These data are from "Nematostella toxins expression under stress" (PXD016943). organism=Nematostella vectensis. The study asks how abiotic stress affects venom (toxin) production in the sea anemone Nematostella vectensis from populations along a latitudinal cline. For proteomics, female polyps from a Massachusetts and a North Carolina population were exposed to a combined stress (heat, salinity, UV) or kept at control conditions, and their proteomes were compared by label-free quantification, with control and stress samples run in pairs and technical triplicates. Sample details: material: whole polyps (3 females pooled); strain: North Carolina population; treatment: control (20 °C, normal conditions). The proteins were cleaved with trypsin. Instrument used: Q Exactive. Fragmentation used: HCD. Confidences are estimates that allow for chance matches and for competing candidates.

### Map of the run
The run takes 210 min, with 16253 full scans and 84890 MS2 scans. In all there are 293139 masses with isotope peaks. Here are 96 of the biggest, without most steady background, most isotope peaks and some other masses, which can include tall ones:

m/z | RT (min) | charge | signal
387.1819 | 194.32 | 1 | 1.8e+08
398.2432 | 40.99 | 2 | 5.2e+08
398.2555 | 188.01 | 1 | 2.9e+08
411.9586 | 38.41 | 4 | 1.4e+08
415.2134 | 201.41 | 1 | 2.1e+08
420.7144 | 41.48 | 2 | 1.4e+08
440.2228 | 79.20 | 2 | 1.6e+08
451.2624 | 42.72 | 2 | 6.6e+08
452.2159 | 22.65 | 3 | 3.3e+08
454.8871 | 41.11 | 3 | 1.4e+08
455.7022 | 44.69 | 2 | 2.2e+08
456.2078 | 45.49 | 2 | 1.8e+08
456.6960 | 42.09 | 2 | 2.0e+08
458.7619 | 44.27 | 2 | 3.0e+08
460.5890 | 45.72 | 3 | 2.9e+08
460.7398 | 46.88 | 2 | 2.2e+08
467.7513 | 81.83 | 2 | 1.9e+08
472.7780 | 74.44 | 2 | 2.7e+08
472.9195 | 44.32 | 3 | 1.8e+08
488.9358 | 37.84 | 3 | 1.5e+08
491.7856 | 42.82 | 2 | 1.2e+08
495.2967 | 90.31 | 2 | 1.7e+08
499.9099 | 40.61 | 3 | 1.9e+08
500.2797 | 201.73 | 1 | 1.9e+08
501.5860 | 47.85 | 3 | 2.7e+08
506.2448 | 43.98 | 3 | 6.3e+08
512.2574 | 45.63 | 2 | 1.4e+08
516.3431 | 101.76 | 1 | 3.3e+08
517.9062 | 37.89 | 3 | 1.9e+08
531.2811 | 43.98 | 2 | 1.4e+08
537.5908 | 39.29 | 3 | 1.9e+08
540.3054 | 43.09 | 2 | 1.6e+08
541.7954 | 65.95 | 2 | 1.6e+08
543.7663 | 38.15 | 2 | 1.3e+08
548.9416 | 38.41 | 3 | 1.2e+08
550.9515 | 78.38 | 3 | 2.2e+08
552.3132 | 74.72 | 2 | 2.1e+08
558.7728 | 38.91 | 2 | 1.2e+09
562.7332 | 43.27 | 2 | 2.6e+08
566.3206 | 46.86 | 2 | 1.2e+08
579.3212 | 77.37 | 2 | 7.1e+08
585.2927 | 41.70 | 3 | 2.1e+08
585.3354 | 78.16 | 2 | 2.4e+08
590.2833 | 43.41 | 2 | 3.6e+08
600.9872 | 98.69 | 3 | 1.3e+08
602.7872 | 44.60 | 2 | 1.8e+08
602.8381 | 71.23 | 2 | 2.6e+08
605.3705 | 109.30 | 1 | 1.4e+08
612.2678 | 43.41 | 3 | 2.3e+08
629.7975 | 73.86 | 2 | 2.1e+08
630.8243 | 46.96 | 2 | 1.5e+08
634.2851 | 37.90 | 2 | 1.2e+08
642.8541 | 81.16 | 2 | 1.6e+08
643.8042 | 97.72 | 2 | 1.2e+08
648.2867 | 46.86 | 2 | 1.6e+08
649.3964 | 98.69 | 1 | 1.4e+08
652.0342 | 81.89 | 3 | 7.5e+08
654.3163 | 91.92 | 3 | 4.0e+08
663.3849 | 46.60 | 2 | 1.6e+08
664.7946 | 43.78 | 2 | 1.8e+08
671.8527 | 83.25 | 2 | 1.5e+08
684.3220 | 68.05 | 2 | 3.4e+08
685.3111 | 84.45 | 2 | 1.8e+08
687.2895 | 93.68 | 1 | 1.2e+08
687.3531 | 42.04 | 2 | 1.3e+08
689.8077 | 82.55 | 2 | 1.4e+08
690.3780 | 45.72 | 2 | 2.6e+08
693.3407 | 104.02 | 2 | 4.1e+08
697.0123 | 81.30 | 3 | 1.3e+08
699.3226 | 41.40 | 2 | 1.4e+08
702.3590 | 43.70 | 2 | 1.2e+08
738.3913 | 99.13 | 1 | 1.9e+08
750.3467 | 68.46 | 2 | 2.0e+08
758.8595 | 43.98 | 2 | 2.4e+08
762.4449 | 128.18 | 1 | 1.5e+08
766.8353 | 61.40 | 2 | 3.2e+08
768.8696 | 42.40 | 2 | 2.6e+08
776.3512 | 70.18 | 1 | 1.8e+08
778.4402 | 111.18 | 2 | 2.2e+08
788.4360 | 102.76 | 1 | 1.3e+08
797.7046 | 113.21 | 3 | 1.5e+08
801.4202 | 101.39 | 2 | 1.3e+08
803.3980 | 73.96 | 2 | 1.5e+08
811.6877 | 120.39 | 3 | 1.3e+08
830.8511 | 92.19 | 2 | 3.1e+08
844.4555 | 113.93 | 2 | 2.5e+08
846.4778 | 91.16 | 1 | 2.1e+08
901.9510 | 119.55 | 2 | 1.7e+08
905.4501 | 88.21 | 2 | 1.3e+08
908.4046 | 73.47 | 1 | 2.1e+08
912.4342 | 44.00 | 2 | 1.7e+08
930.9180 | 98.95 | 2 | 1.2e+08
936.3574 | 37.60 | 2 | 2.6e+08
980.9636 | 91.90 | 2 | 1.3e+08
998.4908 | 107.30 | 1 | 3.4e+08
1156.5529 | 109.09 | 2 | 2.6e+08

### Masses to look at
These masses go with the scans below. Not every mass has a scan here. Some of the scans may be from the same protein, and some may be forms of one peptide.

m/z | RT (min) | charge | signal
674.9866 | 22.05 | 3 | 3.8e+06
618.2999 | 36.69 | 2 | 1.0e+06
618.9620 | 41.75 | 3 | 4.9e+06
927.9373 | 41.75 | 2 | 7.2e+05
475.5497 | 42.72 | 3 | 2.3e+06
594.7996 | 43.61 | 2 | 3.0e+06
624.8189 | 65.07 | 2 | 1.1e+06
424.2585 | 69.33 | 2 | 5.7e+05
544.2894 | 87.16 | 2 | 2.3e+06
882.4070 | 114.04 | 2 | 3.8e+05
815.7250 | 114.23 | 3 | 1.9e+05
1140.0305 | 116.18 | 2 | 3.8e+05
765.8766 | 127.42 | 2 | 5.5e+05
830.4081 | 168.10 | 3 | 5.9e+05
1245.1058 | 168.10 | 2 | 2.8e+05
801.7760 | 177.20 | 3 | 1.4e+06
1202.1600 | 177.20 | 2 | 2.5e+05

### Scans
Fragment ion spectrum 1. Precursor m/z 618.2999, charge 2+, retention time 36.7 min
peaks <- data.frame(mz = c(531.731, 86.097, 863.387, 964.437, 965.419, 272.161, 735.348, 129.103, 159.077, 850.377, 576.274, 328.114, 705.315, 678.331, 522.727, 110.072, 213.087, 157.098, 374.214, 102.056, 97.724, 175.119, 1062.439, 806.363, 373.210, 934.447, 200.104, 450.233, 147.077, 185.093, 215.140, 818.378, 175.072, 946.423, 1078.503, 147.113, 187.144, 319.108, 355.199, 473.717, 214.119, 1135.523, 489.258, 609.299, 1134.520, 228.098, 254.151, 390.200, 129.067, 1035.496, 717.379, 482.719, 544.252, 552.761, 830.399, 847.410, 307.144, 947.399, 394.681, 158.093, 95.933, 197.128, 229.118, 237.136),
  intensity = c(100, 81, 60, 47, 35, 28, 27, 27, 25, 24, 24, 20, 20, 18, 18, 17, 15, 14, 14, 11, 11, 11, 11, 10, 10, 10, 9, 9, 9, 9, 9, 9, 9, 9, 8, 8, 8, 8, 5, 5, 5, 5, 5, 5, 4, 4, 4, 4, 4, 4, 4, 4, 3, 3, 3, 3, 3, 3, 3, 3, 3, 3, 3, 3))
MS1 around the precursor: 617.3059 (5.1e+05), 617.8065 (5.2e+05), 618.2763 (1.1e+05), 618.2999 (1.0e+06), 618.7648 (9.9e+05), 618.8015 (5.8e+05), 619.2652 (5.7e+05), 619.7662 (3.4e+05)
Interpretation: TGLTGTESDGAAR (confident, 99%)
Protein: Thioredoxin-like fold domain-containing protein (NEMVEDRAFT_v1g237062, A7SA71)
Fragment ions: 86.097 = imm. L/I, 102.056 = imm. E, 129.067 = int GA, 158.093 = y1-NH3, 159.077 = b2, 175.119 = y1, 187.144 = int LT-CO, 197.128 = int LT-H2O, 200.104 = int GAA, 215.140 = int LT, 254.151 = b3-H2O, 272.161 = b3, 355.199 = b4-H2O, 373.210 = b4, 374.214 = y4, 394.681 = y8-H2O++, 473.717 = y10-H2O++, 482.719 = y10++, 576.274 = y6, 609.299 = precursor-H2O++, 705.315 = y7, 806.363 = y8, 863.387 = y9, 946.423 = y10-H2O, 947.399 = y10-NH3, 964.437 = y10

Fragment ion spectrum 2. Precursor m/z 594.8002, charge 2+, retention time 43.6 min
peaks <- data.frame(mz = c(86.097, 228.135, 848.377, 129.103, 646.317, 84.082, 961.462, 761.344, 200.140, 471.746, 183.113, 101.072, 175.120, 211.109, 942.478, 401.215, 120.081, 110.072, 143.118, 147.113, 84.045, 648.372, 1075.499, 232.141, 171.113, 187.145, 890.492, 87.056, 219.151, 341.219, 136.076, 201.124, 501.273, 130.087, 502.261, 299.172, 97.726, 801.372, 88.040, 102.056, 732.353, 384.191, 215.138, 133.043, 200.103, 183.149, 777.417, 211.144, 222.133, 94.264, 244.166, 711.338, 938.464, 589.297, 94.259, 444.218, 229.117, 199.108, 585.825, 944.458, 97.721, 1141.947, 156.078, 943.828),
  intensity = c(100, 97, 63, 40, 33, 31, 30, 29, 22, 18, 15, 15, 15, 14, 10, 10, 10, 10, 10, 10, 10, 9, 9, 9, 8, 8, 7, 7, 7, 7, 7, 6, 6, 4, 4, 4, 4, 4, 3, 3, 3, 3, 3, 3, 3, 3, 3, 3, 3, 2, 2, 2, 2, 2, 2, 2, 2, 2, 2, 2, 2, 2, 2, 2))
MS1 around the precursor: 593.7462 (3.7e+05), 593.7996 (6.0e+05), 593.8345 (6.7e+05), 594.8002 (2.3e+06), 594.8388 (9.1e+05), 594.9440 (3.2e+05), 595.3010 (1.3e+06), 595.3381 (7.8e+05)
Interpretation: INISDGSTPER (confident, 99%)
Protein: K Homology domain-containing protein (NEMVEDRAFT_v1g236828, A7S1C6)
Fragment ions: 84.045 = imm. E-H2O, 86.097 = imm. L/I, 87.056 = imm. N, 88.040 = imm. D, 102.056 = imm. E, 171.113 = int TP-CO, 175.120 = y1, 183.113 = int IS-H2O, 199.108 = int TP, 200.140 = a2, 201.124 = int IS, 211.109 = b2-NH3, 228.135 = b2, 341.219 = b3, 384.191 = y3-NH3, 401.215 = y3, 502.261 = y4, 589.297 = y5, 646.317 = y6, 761.344 = y7, 848.377 = y8, 961.462 = y9, 1075.499 = y10

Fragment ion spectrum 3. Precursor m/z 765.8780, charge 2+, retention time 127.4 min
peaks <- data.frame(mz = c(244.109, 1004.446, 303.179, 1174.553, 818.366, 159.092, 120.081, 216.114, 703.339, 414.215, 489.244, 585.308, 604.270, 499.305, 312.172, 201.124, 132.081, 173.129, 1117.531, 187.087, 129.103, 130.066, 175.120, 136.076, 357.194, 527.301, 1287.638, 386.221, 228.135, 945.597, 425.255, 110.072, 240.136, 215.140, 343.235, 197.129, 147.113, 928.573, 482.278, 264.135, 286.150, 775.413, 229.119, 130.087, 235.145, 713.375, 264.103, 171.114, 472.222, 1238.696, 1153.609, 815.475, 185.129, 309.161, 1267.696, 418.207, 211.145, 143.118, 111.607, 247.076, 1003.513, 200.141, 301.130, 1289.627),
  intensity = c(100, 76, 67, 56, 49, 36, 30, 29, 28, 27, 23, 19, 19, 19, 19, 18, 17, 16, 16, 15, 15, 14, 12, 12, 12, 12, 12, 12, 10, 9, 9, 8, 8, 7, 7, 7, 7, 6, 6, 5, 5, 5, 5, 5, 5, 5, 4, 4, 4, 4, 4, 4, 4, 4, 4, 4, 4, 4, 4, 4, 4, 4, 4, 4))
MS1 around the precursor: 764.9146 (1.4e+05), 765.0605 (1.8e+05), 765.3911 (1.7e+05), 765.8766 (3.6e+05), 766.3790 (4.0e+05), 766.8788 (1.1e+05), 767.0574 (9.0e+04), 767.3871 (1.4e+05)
Interpretation: GWLGLWDVDADQR (confident, 99%)
Protein: Eukaryotic translation initiation factor 3 subunit M (v1g192238, A7SPX9)
Fragment ions: 143.118 = int LG-CO, 159.092 = imm. W, 171.114 = int LG, 175.120 = y1, 216.114 = a2, 244.109 = b2, 286.150 = y2-NH3, 303.179 = y2, 357.194 = b3, 386.221 = a4, 414.215 = b4, 418.207 = y3, 472.222 = int GLWD, 489.244 = y4, 499.305 = a5, 527.301 = b5, 604.270 = y5, 703.339 = y6, 713.375 = b6, 818.366 = y7, 1004.446 = y8, 1117.531 = y9, 1174.553 = y10, 1287.638 = y11

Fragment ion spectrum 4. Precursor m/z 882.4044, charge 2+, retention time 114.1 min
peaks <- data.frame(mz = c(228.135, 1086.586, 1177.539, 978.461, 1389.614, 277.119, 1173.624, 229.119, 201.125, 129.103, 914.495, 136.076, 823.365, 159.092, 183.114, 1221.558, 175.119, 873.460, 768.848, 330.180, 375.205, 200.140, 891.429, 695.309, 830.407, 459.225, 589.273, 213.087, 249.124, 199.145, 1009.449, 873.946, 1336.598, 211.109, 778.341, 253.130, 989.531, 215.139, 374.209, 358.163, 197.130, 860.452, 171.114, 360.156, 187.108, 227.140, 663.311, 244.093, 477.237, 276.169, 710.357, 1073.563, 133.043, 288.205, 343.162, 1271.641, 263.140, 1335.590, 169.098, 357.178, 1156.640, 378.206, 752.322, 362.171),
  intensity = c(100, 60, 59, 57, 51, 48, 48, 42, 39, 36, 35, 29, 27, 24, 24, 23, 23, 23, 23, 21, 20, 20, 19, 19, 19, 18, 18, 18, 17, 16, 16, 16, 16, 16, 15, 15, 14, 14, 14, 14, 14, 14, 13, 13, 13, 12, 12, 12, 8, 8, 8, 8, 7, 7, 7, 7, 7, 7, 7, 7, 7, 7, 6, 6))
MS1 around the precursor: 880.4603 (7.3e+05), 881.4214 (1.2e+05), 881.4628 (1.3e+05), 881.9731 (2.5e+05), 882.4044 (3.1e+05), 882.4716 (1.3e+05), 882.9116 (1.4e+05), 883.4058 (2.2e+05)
Interpretation: INFPDPAWAMESETR (probable, 90%)
Protein: Ubiquinone biosynthesis monooxygenase COQ6, mitochondrial (NEMVEDRAFT_v1g182839, A7RWT5)
Fragment ions: 159.092 = imm. W, 175.119 = y1, 200.140 = a2, 211.109 = b2-NH3, 228.135 = b2, 276.169 = y2, 360.156 = int FPD, 375.205 = b3, 589.273 = y10++, 695.309 = y12++, 752.322 = y6, 768.848 = y13++, 823.365 = y7, 1009.449 = y8, 1177.539 = y10, 1389.614 = y12

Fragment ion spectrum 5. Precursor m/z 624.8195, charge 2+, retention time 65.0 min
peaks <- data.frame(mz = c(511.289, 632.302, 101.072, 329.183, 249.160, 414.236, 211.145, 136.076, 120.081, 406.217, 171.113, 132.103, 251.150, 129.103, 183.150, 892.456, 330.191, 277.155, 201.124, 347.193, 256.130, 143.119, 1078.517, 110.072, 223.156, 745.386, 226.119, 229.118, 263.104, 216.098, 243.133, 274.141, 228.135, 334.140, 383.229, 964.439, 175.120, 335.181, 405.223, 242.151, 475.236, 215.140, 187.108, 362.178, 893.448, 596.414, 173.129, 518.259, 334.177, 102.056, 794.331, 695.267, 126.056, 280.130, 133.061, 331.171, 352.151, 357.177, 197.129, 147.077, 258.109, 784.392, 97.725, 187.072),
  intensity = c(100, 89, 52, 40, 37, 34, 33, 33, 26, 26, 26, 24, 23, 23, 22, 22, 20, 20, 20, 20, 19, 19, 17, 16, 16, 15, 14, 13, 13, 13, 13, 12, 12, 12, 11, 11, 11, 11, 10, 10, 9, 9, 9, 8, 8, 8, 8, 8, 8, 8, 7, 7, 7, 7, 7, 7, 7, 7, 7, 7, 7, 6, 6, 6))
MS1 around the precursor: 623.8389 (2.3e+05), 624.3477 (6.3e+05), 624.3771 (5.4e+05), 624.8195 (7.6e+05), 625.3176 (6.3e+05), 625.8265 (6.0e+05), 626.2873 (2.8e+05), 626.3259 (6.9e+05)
Interpretation: VAGEFLPGSSER (confident, 99%)
Protein: K Homology domain-containing protein (NEMVEDRAFT_v1g236828, A7S1C6)
Fragment ions: 102.056 = imm. E, 120.081 = imm. F, 143.119 = a2, 171.113 = b2, 175.120 = y1, 228.135 = b3, 258.109 = int AGE, 329.183 = a4, 334.140 = int GEF, 357.177 = b4, 632.302 = y6, 745.386 = y7, 892.456 = y8, 1078.517 = y10

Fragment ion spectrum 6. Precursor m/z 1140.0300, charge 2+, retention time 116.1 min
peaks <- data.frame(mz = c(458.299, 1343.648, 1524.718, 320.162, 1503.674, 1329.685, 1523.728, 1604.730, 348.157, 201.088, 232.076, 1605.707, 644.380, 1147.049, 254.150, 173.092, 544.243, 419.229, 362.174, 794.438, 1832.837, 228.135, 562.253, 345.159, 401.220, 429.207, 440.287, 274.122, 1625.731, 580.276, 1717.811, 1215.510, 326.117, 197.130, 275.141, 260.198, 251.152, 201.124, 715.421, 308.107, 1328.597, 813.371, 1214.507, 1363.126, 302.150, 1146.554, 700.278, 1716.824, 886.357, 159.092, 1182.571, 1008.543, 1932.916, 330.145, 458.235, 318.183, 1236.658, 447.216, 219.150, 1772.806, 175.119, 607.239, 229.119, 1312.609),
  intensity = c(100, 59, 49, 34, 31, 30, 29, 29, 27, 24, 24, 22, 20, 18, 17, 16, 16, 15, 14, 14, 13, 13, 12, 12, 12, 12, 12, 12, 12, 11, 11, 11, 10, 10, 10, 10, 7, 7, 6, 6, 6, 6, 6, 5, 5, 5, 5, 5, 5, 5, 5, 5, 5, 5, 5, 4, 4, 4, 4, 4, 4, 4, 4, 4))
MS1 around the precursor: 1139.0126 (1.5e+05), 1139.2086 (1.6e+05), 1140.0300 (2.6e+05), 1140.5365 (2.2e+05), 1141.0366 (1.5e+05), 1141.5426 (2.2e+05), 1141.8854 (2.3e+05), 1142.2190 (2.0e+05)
Interpretation: EAFVDLTC(cam)PDC(cam)QQAWPTIK (confident, 99%)
Protein: Thioredoxin-like fold domain-containing protein (NEMVEDRAFT_v1g237062, A7SA71)
Fragment ions: 159.092 = imm. W, 173.092 = a2, 201.088 = b2, 201.124 = int DL-CO, 229.119 = int DL, 260.198 = y2, 318.183 = int AFV, 320.162 = a3, 330.145 = b3-H2O, 348.157 = b3, 362.174 = int FVD, 440.287 = y4-H2O, 458.299 = y4, 544.243 = b5-H2O, 562.253 = b5, 644.380 = y5, 700.278 = int PDC(cam)QQA, 715.421 = y6, 1343.648 = y11, 1503.674 = y12, 1604.730 = y13, 1717.811 = y14, 1832.837 = y15

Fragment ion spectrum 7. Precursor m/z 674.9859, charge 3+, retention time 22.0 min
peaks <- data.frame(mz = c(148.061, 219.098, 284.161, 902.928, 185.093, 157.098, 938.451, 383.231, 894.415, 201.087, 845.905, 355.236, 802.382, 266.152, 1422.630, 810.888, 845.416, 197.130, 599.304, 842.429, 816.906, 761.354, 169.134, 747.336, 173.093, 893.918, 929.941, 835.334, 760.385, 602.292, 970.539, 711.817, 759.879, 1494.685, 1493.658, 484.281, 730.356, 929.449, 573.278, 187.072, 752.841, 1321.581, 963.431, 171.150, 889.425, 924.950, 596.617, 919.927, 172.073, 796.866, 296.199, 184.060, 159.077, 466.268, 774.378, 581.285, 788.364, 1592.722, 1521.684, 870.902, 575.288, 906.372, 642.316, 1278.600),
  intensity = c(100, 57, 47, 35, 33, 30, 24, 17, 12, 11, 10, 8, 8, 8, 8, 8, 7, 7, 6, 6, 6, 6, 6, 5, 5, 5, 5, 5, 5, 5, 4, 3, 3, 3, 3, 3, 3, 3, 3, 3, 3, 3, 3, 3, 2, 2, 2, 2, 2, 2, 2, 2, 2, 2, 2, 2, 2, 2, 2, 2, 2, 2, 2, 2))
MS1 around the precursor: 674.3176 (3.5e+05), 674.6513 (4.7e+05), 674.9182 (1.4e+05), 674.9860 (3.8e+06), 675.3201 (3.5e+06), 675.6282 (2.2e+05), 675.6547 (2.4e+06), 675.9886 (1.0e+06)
Interpretation: SPVVTDKDKPHNAENGDAE (confident, 99%)
Protein: K Homology domain-containing protein (NEMVEDRAFT_v1g236828, A7S1C6)
Fragment ions: 148.061 = y1, 157.098 = a2, 159.077 = int DA-CO, 169.134 = int PV-CO, 172.073 = int NG, 185.093 = b2, 187.072 = int DA, 197.130 = int PV, 201.087 = y2-H2O, 219.098 = y2, 266.152 = b3-H2O, 284.161 = b3, 296.199 = int PVV, 355.236 = a4, 383.231 = b4, 466.268 = b5-H2O, 484.281 = b5, 599.304 = b6, 759.879 = b14++, 760.385 = b14++ isotope, 816.906 = b15++, 842.429 = b8, 845.416 = b16++, 893.918 = b17-H2O++, 894.415 = b17-NH3++, 902.928 = b17++, 919.927 = y17++, 929.449 = b18-H2O++, 929.941 = b18-NH3++, 938.451 = b18++

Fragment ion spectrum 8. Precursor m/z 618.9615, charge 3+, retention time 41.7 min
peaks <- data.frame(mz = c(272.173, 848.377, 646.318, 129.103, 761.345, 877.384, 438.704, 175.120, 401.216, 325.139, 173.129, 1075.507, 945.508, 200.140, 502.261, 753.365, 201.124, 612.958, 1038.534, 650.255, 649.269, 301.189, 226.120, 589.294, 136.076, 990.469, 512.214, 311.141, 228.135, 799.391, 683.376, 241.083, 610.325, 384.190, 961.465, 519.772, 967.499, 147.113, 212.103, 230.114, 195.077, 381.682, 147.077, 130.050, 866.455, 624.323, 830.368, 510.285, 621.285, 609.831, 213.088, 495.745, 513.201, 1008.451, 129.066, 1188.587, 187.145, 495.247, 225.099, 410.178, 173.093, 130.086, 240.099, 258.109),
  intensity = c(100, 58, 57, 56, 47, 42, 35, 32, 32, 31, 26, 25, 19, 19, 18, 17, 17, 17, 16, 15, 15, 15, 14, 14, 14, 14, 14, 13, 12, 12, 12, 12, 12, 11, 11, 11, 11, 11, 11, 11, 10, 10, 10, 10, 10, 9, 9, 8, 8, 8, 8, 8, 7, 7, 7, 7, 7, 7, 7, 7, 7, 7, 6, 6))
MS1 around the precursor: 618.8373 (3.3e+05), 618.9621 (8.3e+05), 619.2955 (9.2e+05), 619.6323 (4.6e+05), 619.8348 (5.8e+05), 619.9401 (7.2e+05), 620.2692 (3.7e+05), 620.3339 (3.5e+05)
Against scan 2, this peptide measures about 666.28 Da heavier. Recurring here: scan 2's y3, y4, y5, y6, y7, y8, y9 and y10.
Interpretation: QESNAHINISDGSTPER (confident, 99%)
Protein: K Homology domain-containing protein (NEMVEDRAFT_v1g236828, A7S1C6)
Fragment ions: 173.129 = int IS-CO, 175.120 = y1, 200.140 = int IN-CO, 201.124 = int IS, 228.135 = int IN, 230.114 = a2, 240.099 = b2-H2O, 241.083 = b2-NH3, 258.109 = b2, 325.139 = b6-H2O++, 381.682 = b7-H2O++, 384.190 = y3-NH3, 401.216 = y3, 410.178 = int SNAH, 438.704 = b8-H2O++, 495.247 = b9-H2O++, 495.745 = b9-H2O++ isotope, 502.261 = y4, 512.214 = b5-H2O, 513.201 = b5-NH3, 589.294 = y5, 612.958 = precursor-H2O+++, 646.318 = y6, 649.269 = b6-H2O, 650.255 = b6-NH3, 761.345 = y7, 799.391 = y15++, 830.368 = y8-H2O, 848.377 = y8, 877.384 = b8-NH3, 961.465 = y9, 990.469 = b9-NH3, 1075.507 = y10, 1188.587 = y11

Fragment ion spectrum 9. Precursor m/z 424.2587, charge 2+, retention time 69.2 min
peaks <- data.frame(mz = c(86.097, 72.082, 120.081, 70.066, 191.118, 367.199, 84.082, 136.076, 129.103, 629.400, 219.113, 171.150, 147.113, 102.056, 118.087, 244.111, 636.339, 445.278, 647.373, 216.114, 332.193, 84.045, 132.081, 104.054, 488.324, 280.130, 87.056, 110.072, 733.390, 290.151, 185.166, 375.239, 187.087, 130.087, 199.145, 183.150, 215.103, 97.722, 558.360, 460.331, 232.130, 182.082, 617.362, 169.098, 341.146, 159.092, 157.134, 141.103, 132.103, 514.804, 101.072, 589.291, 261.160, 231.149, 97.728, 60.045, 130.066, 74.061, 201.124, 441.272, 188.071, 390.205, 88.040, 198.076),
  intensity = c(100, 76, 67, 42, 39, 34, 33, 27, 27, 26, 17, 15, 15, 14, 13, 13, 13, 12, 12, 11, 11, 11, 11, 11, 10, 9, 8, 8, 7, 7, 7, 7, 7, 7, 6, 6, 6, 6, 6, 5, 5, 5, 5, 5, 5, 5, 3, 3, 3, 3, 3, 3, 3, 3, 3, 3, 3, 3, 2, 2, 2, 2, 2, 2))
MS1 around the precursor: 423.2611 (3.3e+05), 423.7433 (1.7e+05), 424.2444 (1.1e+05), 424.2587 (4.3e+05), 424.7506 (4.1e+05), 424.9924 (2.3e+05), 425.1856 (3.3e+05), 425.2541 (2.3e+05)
Interpretation: AFALIGQK (likely, 70%); else another sequence or form (unlikely, 30%)
Protein: K Homology domain-containing protein (NEMVEDRAFT_v1g236828, A7S1C6), if the peptide is right
Fragment ions: 84.045 = imm. Q-NH3, 84.082 = imm. K-NH3, 86.097 = imm. L/I, 101.072 = imm. Q, 120.081 = imm. F, 129.103 = y1-H2O, 130.087 = y1-NH3, 147.113 = y1, 191.118 = a2, 219.113 = b2, 290.151 = b3, 332.193 = y3, 445.278 = y4, 558.360 = y5, 629.400 = y6

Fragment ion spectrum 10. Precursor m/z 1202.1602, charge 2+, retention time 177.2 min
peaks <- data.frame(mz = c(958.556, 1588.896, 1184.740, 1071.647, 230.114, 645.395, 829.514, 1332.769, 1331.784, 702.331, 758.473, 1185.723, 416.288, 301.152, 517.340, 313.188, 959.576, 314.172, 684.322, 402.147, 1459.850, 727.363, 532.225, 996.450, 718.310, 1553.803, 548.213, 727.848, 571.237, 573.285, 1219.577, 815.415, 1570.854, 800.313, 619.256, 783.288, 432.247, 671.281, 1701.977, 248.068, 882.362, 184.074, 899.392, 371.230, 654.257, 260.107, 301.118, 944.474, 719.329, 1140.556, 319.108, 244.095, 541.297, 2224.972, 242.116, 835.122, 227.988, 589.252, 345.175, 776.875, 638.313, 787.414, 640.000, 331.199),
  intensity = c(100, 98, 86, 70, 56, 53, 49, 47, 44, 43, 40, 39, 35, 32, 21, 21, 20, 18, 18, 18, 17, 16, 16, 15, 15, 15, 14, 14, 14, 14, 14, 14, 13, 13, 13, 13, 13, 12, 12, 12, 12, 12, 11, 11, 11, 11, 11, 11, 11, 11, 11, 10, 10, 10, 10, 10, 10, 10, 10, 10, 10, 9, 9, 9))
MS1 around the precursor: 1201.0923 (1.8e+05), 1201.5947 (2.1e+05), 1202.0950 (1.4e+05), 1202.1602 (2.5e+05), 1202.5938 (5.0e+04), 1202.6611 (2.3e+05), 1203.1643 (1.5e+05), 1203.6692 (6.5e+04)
Interpretation: LGISSDEIEQFLIEAIQTGLVK (confident, 99%)
Protein: Eukaryotic translation initiation factor 3 subunit M (v1g192238, A7SPX9)
Fragment ions: 230.114 = int QT, 313.188 = int AIQ, 314.172 = int IEA, 345.175 = int GISS, 371.230 = b4, 416.288 = y4, 517.340 = y5, 573.285 = b6, 645.395 = y6, 684.322 = b7-H2O, 702.331 = b7, 758.473 = y7, 815.415 = b8, 829.514 = y8, 958.556 = y9, 1071.647 = y10, 1184.740 = y11, 1219.577 = b11, 1331.784 = y12, 1459.850 = y13, 1588.896 = y14, 1701.977 = y15

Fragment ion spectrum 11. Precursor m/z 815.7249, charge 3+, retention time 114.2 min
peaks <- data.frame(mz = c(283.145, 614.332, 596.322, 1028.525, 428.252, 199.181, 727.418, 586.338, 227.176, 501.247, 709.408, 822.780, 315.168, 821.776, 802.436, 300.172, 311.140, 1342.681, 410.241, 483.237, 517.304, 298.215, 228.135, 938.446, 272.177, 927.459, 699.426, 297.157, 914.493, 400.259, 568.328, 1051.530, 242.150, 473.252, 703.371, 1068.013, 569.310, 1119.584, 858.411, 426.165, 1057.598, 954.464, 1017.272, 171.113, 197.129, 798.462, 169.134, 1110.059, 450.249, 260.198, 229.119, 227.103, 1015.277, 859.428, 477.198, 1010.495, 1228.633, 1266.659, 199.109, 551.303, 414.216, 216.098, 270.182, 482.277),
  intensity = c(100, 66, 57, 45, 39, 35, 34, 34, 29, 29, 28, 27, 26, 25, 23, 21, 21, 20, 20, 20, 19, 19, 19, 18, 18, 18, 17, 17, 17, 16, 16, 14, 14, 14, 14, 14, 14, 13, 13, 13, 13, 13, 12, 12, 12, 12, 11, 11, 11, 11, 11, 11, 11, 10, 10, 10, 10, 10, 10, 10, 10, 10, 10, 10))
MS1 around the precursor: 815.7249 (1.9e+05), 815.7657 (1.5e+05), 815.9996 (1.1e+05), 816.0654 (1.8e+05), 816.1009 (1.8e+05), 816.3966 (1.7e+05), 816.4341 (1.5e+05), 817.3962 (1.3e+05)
Interpretation: FYDSNTDFINSIGLSHEMNLK (probable, 90%)
Protein: Eukaryotic translation initiation factor 3 subunit M (v1g192238, A7SPX9)
Fragment ions: 260.198 = y2, 283.145 = a2, 297.157 = int INS-H2O, 311.140 = b2, 315.168 = int INS, 426.165 = b3, 428.252 = int INSI, 858.411 = y7, 859.428 = y15++, 954.464 = y8-NH3, 1010.495 = y18++, 1028.525 = y9, 1068.013 = y19++, 1228.633 = y11, 1342.681 = y12

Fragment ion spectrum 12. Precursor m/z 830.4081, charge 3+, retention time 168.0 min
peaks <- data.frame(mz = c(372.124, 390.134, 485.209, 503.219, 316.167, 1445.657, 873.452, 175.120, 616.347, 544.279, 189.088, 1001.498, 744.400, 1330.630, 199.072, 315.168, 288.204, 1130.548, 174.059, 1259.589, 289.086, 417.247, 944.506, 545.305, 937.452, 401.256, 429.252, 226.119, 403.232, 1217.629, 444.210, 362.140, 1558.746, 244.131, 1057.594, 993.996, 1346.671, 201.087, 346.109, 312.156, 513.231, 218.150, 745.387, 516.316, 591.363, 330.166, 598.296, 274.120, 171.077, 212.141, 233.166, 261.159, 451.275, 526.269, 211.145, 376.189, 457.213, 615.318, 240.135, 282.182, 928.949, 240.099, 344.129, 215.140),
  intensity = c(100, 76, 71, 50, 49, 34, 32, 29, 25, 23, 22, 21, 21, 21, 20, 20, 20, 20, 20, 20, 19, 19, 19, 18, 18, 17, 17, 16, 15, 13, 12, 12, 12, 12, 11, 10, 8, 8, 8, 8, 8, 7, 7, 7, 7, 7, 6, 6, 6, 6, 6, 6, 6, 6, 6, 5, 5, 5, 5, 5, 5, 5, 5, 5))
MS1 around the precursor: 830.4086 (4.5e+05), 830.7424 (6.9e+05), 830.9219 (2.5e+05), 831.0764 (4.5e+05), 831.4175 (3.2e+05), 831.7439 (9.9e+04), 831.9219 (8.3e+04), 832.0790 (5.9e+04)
Interpretation: (ac)-MDTLLPAFIDAEEQEQAQEIR (confident, 99%)
Protein: Eukaryotic translation initiation factor 3 subunit M (v1g192238, A7SPX9)
Fragment ions: 174.059 = b1, 175.120 = y1, 201.087 = int AE, 211.145 = int LP, 215.140 = int TL, 233.166 = int FI-CO, 261.159 = int FI, 282.182 = int LPA, 288.204 = y2, 289.086 = b2, 312.156 = int DTL-H2O, 316.167 = int PAF, 330.166 = int DTL, 362.140 = a3, 372.124 = b3-H2O, 376.189 = int FID, 390.134 = b3, 417.247 = y3, 429.252 = int LPAF, 485.209 = b4-H2O, 503.219 = b4, 544.279 = int PAFID, 545.305 = y4, 598.296 = b5-H2O, 615.318 = int PAFIDA, 616.347 = y5, 744.400 = y6, 873.452 = y7, 928.949 = y16-NH3++, 937.452 = y16++, 993.996 = y17++, 1001.498 = y8, 1130.548 = y9, 1259.589 = y10, 1330.630 = y11, 1445.657 = y12, 1558.746 = y13

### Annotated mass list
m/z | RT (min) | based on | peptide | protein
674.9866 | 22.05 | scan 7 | SPVVTDKDKPHNAENGDAE | K Homology domain-containing protein (A7S1C6)
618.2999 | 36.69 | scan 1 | TGLTGTESDGAAR | Thioredoxin-like fold domain-containing protein (A7SA71)
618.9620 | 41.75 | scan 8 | QESNAHINISDGSTPER | K Homology domain-containing protein (A7S1C6)
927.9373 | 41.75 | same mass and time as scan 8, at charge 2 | QESNAHINISDGSTPER | K Homology domain-containing protein (A7S1C6)
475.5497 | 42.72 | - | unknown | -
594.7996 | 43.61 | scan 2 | INISDGSTPER | K Homology domain-containing protein (A7S1C6)
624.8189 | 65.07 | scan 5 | VAGEFLPGSSER | K Homology domain-containing protein (A7S1C6)
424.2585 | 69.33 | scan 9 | AFALIGQK (uncertain) | K Homology domain-containing protein (A7S1C6), if the peptide is right
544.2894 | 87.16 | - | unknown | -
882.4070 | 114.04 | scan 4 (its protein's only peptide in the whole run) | INFPDPAWAMESETR | Ubiquinone biosynthesis monooxygenase COQ6, mitochondrial (A7RWT5) (rests on one peptide)
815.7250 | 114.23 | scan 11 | FYDSNTDFINSIGLSHEMNLK | v1g192238
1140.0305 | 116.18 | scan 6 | EAFVDLTC(cam)PDC(cam)QQAWPTIK | Thioredoxin-like fold domain-containing protein (A7SA71)
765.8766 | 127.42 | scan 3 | GWLGLWDVDADQR | v1g192238
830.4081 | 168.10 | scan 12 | (ac)-MDTLLPAFIDAEEQEQAQEIR | v1g192238
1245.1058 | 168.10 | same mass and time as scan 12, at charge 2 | (ac)-MDTLLPAFIDAEEQEQAQEIR | v1g192238
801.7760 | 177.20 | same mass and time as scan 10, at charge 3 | LGISSDEIEQFLIEAIQTGLVK | v1g192238
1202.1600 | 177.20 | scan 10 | LGISSDEIEQFLIEAIQTGLVK | v1g192238

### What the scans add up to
- Scans 1 and 6: 2 peptides of Thioredoxin-like fold domain-containing protein (NEMVEDRAFT_v1g237062, A7SA71). These scans cover residues 49-67 and 158-170 of its 214 residues.
- Scans 2, 5, 7 and 8: 4 peptides of K Homology domain-containing protein (NEMVEDRAFT_v1g236828, A7S1C6). These scans cover residues 54-70, 143-154 and 320-338 of its 338 residues. Scan 9 may belong here too.
- Scans 3, 10, 11 and 12: 4 peptides of Eukaryotic translation initiation factor 3 subunit M (v1g192238, A7SPX9). These scans cover residues 1-21, 151-163, 257-277 and 303-324 of its 379 residues.